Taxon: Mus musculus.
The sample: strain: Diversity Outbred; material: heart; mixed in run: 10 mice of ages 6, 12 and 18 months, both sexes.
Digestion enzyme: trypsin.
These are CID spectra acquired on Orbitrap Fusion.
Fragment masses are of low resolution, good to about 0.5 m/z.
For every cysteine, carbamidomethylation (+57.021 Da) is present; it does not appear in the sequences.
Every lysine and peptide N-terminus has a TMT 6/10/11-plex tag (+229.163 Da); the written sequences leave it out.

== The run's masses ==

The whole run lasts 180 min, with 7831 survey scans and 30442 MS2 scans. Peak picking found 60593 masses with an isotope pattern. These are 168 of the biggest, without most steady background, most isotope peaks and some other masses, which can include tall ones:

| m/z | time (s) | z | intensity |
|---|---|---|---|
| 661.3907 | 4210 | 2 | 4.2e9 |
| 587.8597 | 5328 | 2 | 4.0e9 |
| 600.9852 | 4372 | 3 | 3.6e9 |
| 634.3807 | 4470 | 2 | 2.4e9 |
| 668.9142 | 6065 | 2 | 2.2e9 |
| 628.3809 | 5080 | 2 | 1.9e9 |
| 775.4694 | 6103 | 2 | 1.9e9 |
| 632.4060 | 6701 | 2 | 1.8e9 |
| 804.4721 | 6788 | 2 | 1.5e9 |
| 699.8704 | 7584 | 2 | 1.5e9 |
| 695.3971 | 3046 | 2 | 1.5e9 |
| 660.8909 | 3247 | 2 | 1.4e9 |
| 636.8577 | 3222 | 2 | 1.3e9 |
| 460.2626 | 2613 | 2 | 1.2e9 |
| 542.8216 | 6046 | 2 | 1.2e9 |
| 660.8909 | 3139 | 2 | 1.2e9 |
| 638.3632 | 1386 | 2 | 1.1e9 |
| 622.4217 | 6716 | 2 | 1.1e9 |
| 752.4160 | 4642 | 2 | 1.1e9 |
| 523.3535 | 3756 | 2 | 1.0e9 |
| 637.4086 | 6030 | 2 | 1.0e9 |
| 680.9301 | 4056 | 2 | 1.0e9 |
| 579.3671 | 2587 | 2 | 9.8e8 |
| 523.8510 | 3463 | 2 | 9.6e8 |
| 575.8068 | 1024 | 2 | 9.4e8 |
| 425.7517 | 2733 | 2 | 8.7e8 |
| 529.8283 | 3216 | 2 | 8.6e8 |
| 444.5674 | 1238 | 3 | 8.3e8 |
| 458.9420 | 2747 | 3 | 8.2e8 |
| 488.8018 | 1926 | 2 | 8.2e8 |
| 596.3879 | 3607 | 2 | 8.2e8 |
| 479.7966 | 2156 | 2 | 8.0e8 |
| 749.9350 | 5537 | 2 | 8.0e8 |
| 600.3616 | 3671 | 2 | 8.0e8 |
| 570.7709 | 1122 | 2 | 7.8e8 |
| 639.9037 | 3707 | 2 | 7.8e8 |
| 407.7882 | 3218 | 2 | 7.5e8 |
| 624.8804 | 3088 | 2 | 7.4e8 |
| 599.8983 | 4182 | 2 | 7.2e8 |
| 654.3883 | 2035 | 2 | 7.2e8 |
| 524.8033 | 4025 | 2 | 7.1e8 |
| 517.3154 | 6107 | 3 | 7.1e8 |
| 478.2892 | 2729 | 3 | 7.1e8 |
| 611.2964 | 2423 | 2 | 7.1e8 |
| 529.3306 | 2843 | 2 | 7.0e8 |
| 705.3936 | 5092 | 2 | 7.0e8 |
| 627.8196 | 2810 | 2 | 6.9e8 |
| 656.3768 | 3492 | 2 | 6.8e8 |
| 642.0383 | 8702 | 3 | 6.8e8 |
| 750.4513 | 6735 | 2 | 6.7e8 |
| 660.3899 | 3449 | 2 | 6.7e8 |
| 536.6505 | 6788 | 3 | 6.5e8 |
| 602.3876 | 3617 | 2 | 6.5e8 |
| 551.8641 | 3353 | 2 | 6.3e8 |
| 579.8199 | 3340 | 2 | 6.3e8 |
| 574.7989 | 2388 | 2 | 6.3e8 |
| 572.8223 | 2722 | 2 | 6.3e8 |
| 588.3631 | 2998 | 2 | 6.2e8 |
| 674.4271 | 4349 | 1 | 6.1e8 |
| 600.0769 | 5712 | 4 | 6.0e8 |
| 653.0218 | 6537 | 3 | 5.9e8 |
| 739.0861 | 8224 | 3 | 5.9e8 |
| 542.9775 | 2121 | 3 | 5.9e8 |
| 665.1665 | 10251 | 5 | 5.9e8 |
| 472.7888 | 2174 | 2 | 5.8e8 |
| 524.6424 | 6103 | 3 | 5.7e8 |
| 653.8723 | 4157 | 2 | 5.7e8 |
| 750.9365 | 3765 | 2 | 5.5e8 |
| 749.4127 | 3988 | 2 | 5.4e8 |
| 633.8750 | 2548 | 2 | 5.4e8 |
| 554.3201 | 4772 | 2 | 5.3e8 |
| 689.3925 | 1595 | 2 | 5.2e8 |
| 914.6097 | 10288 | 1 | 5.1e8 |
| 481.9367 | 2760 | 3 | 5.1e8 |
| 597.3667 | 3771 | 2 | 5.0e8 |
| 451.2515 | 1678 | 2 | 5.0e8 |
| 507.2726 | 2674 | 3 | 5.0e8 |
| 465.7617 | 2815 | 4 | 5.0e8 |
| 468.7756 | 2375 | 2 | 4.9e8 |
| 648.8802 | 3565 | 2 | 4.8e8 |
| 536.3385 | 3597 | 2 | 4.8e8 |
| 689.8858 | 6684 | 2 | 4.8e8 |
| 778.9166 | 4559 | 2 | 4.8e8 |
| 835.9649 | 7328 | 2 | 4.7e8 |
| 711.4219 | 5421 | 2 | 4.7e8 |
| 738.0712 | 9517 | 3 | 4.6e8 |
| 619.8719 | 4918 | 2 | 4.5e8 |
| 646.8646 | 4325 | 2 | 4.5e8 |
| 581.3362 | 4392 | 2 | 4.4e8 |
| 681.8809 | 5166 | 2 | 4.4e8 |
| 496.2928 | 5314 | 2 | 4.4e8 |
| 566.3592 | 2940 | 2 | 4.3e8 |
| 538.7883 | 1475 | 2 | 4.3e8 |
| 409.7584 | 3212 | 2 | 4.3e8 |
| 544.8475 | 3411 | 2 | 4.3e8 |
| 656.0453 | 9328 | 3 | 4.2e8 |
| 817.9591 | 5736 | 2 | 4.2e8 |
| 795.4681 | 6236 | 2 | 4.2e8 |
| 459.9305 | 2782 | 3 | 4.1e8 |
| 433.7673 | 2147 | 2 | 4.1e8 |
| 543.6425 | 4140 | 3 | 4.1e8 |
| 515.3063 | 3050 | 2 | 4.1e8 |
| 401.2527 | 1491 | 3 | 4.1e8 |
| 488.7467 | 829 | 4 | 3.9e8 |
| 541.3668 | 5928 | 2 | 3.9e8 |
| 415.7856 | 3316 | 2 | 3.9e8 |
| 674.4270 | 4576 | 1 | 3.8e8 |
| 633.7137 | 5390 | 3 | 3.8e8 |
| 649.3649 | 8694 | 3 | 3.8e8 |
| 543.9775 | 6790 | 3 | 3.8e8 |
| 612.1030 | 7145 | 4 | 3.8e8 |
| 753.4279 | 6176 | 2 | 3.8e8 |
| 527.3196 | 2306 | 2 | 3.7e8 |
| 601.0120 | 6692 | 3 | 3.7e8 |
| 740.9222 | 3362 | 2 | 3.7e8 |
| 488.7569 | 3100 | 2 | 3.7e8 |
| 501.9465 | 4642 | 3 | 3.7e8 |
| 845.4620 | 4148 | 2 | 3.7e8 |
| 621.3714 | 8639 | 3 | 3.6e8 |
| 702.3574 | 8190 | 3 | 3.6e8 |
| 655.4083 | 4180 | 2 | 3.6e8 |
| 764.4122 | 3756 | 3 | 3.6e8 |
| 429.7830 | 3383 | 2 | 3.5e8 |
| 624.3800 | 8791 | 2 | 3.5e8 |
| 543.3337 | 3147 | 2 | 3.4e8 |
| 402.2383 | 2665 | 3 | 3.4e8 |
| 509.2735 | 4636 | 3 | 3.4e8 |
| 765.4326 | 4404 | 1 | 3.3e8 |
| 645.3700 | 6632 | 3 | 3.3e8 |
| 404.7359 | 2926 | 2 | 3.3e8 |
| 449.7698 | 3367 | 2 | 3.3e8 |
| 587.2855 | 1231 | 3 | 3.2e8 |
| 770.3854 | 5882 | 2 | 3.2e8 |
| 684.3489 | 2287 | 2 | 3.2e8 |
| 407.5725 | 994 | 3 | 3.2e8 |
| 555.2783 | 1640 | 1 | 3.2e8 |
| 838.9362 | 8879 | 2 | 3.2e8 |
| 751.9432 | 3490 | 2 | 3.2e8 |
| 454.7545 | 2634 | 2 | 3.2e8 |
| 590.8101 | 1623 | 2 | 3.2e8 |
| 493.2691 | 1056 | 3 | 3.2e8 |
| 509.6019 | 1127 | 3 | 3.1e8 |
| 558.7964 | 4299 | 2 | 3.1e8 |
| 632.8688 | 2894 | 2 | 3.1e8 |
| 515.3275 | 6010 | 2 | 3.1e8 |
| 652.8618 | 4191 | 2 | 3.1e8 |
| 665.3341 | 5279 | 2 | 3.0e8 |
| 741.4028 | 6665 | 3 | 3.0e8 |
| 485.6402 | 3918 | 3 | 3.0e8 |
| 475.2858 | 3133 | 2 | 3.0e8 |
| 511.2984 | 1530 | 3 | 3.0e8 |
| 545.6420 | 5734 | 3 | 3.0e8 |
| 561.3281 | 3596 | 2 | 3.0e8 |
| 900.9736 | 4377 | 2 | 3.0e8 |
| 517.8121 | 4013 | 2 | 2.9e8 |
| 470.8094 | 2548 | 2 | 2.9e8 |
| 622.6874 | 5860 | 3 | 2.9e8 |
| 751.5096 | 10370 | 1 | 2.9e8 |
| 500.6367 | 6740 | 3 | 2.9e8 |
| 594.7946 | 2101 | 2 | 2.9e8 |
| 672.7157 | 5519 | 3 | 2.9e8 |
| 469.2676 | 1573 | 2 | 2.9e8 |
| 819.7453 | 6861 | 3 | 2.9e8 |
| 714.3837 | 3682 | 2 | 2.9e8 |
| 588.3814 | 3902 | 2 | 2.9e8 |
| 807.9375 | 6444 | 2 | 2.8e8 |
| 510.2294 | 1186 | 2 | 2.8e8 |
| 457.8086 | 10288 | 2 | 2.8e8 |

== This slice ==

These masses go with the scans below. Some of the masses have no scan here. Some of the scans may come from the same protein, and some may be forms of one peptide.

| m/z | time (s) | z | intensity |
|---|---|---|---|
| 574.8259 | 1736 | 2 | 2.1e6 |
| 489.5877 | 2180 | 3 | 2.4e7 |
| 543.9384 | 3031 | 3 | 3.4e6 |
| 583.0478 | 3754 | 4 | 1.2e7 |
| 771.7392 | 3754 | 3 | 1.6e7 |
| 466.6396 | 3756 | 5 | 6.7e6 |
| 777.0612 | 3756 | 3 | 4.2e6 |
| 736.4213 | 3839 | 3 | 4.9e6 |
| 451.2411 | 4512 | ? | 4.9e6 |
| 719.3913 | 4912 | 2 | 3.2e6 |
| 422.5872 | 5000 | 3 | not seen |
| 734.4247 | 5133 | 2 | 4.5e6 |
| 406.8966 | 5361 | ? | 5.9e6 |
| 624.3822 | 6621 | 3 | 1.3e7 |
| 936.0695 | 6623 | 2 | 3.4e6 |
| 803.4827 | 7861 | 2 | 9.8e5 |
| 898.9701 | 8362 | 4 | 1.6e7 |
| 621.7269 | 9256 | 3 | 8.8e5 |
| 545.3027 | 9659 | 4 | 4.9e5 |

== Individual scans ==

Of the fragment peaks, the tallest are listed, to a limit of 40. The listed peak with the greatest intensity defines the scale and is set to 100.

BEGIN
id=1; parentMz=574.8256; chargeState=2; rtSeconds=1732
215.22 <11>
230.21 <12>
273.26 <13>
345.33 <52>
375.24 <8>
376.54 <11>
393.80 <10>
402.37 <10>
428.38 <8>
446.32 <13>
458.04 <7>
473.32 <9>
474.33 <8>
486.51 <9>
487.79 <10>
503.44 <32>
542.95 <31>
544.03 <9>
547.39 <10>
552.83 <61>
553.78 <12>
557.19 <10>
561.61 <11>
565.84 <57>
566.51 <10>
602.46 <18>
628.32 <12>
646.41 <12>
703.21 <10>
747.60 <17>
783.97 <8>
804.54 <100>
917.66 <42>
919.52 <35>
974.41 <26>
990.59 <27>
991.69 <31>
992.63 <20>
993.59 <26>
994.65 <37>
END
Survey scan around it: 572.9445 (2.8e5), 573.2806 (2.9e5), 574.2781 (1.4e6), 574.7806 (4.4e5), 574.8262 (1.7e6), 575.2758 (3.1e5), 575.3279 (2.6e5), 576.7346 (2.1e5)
Sequence: DTTVTGLGR
Assignment confidence: 99%
From: Trifunctional enzyme subunit alpha, mitochondrial (Hadha, Q8BMS1)
Annotation:
ion	m/z
y(2)-NH3	215.22
y(3) or b(1)	345.33
y(4)	402.37
b(2)-H2O	428.38
b(2)	446.32
y(5)	503.44
b(3)	547.39
prec-H2O²⁺	565.84
y(6)	602.46
b(4)	646.41
b(5)	747.60
y(8)	804.54
b(7)	917.66

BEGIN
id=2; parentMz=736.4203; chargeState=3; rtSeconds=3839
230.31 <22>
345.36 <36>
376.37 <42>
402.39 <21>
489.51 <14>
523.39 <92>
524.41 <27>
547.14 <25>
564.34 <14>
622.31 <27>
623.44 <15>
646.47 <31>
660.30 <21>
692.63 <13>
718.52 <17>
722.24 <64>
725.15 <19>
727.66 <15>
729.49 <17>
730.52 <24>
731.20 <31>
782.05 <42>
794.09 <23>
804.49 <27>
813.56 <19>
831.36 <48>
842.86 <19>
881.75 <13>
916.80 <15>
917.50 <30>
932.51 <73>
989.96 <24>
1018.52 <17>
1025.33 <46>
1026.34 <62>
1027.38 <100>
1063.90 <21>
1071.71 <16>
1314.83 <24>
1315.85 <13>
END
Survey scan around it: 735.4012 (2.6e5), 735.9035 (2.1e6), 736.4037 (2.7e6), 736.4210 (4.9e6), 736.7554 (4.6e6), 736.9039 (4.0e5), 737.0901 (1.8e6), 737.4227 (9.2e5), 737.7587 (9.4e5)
Sequence: DTTVTGLGR[+14.0157]GQQQVFK
Assignment confidence: 80%
Lower-ranked matches: something else [20%]
From: Trifunctional enzyme subunit alpha, mitochondrial (Hadha, Q8BMS1), if the peptide is right
Annotation:
ion	m/z
b(1)	345.36
y(1)	376.37
y(2)	523.39
y(2) iso1	524.41
b(3)	547.14
y(3)	622.31
b(12)²⁺ or b(5)-H2O	729.49
y(11)²⁺	731.20
b(6)	804.49
y(13)²⁺	831.36
b(14)²⁺	842.86
y(14)²⁺	881.75
b(15)²⁺	916.80
b(7)	917.50
y(15)²⁺	932.51
y(7)	1063.90

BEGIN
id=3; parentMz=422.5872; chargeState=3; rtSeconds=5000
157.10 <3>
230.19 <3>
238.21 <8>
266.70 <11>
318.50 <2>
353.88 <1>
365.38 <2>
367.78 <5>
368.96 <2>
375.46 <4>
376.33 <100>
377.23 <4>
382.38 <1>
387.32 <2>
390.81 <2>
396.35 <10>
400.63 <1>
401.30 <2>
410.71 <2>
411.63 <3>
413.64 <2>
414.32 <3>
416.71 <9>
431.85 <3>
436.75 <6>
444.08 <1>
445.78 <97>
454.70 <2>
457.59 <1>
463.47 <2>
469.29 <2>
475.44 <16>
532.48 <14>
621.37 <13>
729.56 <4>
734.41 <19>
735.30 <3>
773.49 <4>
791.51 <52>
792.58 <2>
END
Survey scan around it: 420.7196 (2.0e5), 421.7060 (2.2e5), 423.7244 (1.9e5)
Sequence: FEDLGVK
Assignment confidence: 99%
From: Trifunctional enzyme subunit alpha, mitochondrial (Hadha, Q8BMS1)
Annotation:
ion	m/z
y(2)²⁺	238.21
y(3)²⁺	266.70
b(4)²⁺	367.78
y(1)	376.33
b(5)²⁺	396.35
prec-H2O³⁺	416.71
y(2)	475.44
y(3)	532.48
b(3)	621.37
b(4)	734.41
b(4) iso1	735.30
b(5)-H2O	773.49
b(5)	791.51
b(5) iso1	792.58

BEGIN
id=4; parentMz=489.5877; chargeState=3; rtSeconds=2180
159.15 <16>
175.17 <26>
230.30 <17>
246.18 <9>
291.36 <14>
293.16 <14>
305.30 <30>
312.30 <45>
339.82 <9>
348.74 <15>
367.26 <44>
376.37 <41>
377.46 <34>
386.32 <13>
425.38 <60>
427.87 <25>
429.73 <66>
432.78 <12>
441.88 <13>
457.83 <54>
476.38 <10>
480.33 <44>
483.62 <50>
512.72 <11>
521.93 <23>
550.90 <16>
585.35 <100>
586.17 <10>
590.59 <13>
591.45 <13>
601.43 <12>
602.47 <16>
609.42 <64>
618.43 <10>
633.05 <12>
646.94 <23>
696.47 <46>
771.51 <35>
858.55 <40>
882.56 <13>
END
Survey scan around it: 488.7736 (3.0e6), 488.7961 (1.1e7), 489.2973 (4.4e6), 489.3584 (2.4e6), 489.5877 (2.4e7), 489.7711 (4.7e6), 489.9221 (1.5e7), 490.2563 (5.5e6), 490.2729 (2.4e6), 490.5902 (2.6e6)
Sequence: HLESWCIHR
Assignment confidence: 99%
From: NADH dehydrogenase [ubiquinone] 1 beta subcomplex subunit 9 (Ndufb9, Q9CQJ8)
Annotation:
ion	m/z
immonium W	159.15
y(1)	175.17
y(4)²⁺	293.16
b(3)²⁺	305.30
y(2)	312.30
b(4)-H2O²⁺	339.82
b(4)²⁺	348.74
b(1)	367.26
y(5)²⁺	386.32
y(3)	425.38
y(6)²⁺	429.73
b(5)-H2O²⁺	432.78
b(5)²⁺	441.88
b(2)	480.33
prec-H2O³⁺	483.62
b(6)²⁺	521.93
y(8)²⁺	550.90
y(4)	585.35
y(4) iso1	586.17
b(3)	609.42
b(8)²⁺	646.94
b(4)	696.47
y(5)	771.51
y(6)	858.55
b(5)	882.56

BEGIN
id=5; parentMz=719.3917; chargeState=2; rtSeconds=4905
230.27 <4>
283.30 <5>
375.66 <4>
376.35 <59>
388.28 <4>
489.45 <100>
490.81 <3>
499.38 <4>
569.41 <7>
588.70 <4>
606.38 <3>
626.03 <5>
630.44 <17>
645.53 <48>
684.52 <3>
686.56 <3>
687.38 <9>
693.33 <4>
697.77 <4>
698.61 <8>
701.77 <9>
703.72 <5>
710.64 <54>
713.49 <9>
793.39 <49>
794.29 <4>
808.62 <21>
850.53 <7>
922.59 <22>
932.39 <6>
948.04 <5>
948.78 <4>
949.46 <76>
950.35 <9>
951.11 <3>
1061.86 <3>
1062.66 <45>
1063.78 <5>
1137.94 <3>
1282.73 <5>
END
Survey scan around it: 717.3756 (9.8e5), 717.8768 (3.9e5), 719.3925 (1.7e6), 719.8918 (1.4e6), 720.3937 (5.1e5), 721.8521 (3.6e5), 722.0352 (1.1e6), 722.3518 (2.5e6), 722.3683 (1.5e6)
Sequence: M[+15.9949]NPYVPDK
Assignment confidence: 99%
From: Echinoderm microtubule-associated protein-like 5 (Eml5, Q8BQM8)
Annotation:
ion	m/z
y(1)	376.35
y(4)	687.38
prec-H2O²⁺	710.64
b(7)	1062.66
b(7) iso1	1063.78

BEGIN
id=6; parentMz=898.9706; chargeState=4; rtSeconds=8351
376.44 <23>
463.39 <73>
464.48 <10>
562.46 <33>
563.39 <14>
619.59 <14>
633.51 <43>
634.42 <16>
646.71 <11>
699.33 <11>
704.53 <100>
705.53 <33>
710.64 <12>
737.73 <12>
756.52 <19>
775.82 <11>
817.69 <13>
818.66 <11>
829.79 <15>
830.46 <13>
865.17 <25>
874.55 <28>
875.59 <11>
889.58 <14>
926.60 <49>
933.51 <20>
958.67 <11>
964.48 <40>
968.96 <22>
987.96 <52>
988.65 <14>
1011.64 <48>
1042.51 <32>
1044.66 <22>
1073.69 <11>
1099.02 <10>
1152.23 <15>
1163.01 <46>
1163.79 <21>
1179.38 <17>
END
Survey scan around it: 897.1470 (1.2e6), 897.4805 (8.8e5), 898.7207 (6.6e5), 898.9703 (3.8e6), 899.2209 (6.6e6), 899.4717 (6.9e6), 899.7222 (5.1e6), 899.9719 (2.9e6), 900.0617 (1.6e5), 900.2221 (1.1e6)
Sequence: no confident match

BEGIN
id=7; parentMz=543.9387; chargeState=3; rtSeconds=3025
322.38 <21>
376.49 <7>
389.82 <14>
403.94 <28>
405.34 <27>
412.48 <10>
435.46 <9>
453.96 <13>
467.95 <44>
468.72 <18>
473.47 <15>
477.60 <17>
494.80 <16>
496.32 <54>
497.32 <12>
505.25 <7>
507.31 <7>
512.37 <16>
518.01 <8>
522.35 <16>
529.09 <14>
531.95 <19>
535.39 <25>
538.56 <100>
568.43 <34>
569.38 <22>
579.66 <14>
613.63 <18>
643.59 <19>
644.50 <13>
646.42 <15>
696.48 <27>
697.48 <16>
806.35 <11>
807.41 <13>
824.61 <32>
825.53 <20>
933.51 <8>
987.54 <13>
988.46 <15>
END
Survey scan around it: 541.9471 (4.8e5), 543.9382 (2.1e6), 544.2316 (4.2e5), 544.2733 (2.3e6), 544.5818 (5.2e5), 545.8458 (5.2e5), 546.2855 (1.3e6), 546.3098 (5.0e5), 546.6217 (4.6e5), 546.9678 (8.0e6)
Sequence: EHFYQQYMVR
Assignment confidence: 99%
From: Phenylalanine--tRNA ligase, mitochondrial (Fars2, Q99M01)
Annotation:
ion	m/z
b(3)²⁺	322.38
y(3)	405.34
b(5)²⁺	467.95
b(2)	496.32
b(2) iso1	497.32
b(6)²⁺	531.95
y(4)	568.43
b(7)²⁺	613.63
b(3)	643.59
y(5)	696.48
y(6)	824.61
y(6) iso1	825.53
y(7)	987.54

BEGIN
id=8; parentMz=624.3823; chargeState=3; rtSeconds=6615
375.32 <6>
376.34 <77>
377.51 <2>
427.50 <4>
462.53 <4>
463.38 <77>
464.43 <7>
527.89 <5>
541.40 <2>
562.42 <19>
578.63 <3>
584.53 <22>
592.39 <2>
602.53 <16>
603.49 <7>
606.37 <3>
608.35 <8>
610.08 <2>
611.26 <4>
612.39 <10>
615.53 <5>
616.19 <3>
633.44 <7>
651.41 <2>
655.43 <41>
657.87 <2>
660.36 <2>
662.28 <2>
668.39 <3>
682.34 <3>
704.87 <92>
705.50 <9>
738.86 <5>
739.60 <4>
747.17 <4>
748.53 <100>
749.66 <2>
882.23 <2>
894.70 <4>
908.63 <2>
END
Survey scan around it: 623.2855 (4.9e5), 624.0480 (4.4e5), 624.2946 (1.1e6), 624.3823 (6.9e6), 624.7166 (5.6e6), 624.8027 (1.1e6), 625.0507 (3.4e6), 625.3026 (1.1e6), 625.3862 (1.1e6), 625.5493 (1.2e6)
Sequence: TSALPINQIAAVSK
Assignment confidence: 90%
From: Trifunctional enzyme subunit alpha, mitochondrial (Hadha, Q8BMS1)
Annotation:
ion	m/z
y(1)	376.34
y(1) iso1	377.51
y(2)	463.38
y(2) iso1	464.43
b(8)²⁺	527.89
y(3)	562.42
b(9)²⁺	584.53
b(4)	602.53
b(4) iso1	603.49
y(4)-H2O	615.53
y(4)	633.44
b(11)²⁺	655.43
b(12)²⁺	704.87
b(13)²⁺	748.53
b(7)-H2O	908.63

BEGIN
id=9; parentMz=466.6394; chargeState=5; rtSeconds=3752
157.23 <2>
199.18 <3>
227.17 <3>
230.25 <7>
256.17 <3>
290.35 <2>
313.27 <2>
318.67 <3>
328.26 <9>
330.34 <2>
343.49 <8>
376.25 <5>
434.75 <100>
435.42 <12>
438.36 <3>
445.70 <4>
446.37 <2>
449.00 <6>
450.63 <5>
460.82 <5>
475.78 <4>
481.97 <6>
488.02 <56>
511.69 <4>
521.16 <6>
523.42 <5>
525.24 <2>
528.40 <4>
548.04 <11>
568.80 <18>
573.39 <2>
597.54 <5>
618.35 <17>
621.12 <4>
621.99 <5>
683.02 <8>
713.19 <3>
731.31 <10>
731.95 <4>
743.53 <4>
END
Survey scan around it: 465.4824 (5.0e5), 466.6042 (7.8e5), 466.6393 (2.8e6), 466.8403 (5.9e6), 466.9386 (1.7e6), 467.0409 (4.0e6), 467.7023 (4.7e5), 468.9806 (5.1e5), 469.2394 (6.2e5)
Sequence: LPAKPEVSSDEDVQYR and a calcium ion in place of two protons (+37.947 Da), position not fixed by the fragments
Assignment confidence: 90%
From: Trifunctional enzyme subunit alpha, mitochondrial (Hadha, Q8BMS1)
Annotation:
ion	m/z
b(1)	343.49
b(4)²⁺	434.75
b(6)²⁺	548.04
y(9)²⁺	568.80
y(10)²⁺	618.35
y(11)²⁺	683.02
y(12)²⁺	731.31

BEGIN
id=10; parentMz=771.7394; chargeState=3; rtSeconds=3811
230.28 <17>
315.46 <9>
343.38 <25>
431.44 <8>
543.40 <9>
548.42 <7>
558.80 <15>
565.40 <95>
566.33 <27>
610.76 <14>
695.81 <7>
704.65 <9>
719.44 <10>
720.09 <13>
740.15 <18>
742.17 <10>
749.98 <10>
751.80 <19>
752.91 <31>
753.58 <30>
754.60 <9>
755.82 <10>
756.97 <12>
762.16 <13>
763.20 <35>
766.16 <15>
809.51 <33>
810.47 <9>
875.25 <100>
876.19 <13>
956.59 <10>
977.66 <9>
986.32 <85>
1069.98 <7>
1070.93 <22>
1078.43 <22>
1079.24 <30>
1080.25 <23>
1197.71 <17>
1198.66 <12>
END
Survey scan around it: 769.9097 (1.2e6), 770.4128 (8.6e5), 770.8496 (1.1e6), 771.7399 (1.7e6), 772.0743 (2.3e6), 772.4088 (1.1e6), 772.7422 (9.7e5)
Sequence: LPAKPEVSSDEDVQYR + a sodium ion in place of a proton (+21.982 Da) (site open)
Assignment confidence: 40%
Lower-ranked matches: something else [60%]
From: Trifunctional enzyme subunit alpha, mitochondrial (Hadha, Q8BMS1), if the peptide is right
Annotation:
ion	m/z
a(1)	315.46
b(1)	343.38
y(4)-NH3	548.42
b(6)²⁺	558.80
y(4)	565.40
y(4) iso1	566.33
b(9)²⁺	695.81
b(10)²⁺	752.91
prec-H2O³⁺	766.16
y(6)	809.51
y(6) iso1	810.47
b(12)²⁺	875.25
y(15)²⁺	986.32
b(15)²⁺	1069.98
y(10)	1197.71
y(10) iso1	1198.66

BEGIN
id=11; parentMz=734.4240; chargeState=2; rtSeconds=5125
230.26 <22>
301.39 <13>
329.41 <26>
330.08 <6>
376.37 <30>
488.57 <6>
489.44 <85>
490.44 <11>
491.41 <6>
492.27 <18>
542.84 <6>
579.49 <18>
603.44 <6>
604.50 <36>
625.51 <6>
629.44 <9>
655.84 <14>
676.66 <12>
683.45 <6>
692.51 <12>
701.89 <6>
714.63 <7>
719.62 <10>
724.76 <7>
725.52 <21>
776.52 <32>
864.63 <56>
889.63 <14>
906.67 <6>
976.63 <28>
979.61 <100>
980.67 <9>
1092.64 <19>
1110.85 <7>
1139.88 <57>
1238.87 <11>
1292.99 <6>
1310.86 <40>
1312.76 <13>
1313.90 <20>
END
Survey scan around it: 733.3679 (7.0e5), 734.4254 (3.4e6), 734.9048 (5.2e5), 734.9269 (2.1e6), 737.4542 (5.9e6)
Sequence: VYSLGDDLK
Assignment confidence: 99%
From: Complement C5 (C5, P06684)
Annotation:
ion	m/z
a(1)	301.39
b(1)	329.41
y(1)	376.37
y(2)	489.44
y(2) iso1	490.44
b(2)	492.27
b(3)	579.49
y(3)	604.50
b(4)	692.51
y(4)	719.62
prec-H2O²⁺	725.52
y(5)	776.52
b(6)	864.63
y(6)	889.63
y(7)	976.63
b(7)	979.61
b(7) iso1	980.67
b(8)	1092.64
y(8)	1139.88

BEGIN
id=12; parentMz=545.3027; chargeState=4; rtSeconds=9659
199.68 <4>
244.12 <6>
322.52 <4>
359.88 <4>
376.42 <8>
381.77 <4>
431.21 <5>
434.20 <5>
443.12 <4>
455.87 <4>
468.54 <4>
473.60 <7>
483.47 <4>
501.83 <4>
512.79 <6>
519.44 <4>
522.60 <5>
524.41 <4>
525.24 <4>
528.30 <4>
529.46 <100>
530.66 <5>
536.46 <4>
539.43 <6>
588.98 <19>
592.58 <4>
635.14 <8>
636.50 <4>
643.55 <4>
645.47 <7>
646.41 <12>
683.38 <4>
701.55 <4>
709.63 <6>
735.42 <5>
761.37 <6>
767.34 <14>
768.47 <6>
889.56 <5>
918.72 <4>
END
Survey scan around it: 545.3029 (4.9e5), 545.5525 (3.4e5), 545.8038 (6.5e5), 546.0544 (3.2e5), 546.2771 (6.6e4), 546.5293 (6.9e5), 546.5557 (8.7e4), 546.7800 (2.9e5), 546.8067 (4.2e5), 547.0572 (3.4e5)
Sequence: M[+15.9949]GLVDQLVEPLGPGIK and a calcium ion in place of two protons (+37.947 Da), position not fixed by the fragments
Assignment confidence: 90%
From: Trifunctional enzyme subunit alpha, mitochondrial (Hadha, Q8BMS1)
Annotation:
ion	m/z
y(1)	376.42
b(2)	434.20
a(3)	519.44
b(3)-H2O or y(3)-NH3	529.46
y(8)²⁺	539.43
y(9)²⁺	588.98
b(9)²⁺	635.14
y(4)	643.55
y(10)²⁺	645.47
b(4)	646.41
y(11)²⁺	709.63
b(5)	761.37
y(12)²⁺	767.34
b(6)	889.56

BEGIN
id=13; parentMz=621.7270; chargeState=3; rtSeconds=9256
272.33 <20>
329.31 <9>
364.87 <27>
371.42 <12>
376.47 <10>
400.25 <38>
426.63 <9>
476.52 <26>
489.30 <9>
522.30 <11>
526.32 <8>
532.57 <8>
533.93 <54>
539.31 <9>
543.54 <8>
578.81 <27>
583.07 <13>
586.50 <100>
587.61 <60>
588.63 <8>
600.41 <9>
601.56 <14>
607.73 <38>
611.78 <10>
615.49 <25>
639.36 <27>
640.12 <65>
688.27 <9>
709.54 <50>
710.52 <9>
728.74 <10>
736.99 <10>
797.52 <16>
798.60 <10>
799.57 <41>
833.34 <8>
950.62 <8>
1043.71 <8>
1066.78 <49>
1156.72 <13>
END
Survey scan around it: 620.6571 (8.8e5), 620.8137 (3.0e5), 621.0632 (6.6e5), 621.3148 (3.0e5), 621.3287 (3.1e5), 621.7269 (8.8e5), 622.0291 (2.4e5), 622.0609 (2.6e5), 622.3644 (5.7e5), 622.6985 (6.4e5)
Sequence: VPLPSAGVVDIPIK
Assignment confidence: 98%
From: Pseudouridylate synthase RPUSD4, mitochondrial (Rpusd4, Q9CWX4)
Annotation:
ion	m/z
b(1)	329.31
y(1)	376.47
y(2)	489.30
y(8)-H2O²⁺	526.32
b(3)	539.31
b(10)²⁺	583.07
y(3)	586.50
b(11)²⁺	639.36
b(12)²⁺	688.27
y(5)-NH3	797.52
y(5)-NH3 iso1	798.60
b(8)	950.62

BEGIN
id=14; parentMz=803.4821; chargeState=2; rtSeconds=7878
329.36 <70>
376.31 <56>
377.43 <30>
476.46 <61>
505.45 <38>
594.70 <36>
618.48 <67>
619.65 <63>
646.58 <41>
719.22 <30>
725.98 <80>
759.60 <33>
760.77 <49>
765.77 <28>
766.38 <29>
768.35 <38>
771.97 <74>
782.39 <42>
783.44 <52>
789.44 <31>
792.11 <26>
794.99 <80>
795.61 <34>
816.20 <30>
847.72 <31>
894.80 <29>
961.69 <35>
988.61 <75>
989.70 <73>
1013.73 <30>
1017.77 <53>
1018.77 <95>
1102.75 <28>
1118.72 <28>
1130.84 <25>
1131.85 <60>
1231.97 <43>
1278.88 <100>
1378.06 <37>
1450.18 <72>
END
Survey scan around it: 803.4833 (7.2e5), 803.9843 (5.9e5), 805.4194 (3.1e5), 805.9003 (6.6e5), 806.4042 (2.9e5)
Sequence: VFIGINDLEK
Assignment confidence: 99%
From: Collectin-11 (Colec11, Q3SXB8)
Annotation:
ion	m/z
b(1)	329.36
y(1)	376.31
b(2)	476.46
y(2)	505.45
y(3)	618.48
b(4)	646.58
b(5)	759.60
y(5)	847.72
b(7)	988.61
y(7)	1017.77
y(8)	1130.84

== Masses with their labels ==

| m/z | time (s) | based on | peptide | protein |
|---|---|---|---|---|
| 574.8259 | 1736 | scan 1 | DTTVTGLGR | Hadha |
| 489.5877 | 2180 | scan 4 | HLESWCIHR | Ndufb9 |
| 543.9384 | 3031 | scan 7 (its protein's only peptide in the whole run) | EHFYQQYMVR | Fars2 (rests on one peptide) |
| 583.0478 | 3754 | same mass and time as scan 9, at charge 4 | LPAKPEVSSDEDVQYR, carrying a calcium ion in place of two protons (+37.947 Da) at an undetermined site | Hadha |
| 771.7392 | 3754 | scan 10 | LPAKPEVSSDEDVQYR with a sodium ion in place of a proton (+21.982 Da) (unlocalised) (only a guess) | Hadha, if the peptide is right |
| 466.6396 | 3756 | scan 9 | LPAKPEVSSDEDVQYR with a calcium ion in place of two protons (+37.947 Da) (unlocalised) | Hadha |
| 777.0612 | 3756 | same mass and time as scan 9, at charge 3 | LPAKPEVSSDEDVQYR with a calcium ion in place of two protons (+37.947 Da) (unlocalised) | Hadha |
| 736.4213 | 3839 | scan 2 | DTTVTGLGR[+14.0157]GQQQVFK (uncertain) | Hadha, if the peptide is right |
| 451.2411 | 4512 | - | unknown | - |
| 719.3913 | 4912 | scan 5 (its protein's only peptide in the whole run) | M[+15.9949]NPYVPDK | Eml5 (rests on one peptide) |
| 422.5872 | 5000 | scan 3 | FEDLGVK | Hadha |
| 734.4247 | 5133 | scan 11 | VYSLGDDLK | C5 |
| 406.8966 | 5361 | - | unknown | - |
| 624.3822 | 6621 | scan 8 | TSALPINQIAAVSK | Hadha |
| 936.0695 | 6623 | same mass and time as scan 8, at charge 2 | TSALPINQIAAVSK | Hadha |
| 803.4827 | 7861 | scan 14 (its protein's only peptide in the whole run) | VFIGINDLEK | Colec11 (rests on one peptide) |
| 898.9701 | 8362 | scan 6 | unknown | - |
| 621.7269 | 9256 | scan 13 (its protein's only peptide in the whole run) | VPLPSAGVVDIPIK | Rpusd4 (rests on one peptide) |
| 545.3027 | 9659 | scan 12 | M[+15.9949]GLVDQLVEPLGPGIK with a calcium ion in place of two protons (+37.947 Da); the site is not settled | Hadha |

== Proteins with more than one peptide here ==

- Scans 1, 3, 8, 9 and 12: 5 peptides of Trifunctional enzyme subunit alpha, mitochondrial (Hadha, Q8BMS1). These scans cover residues 215-230, 391-399, 449-455, 476-489 and 661-676 of its 763 residues. Scans 2 and 10 may belong here too.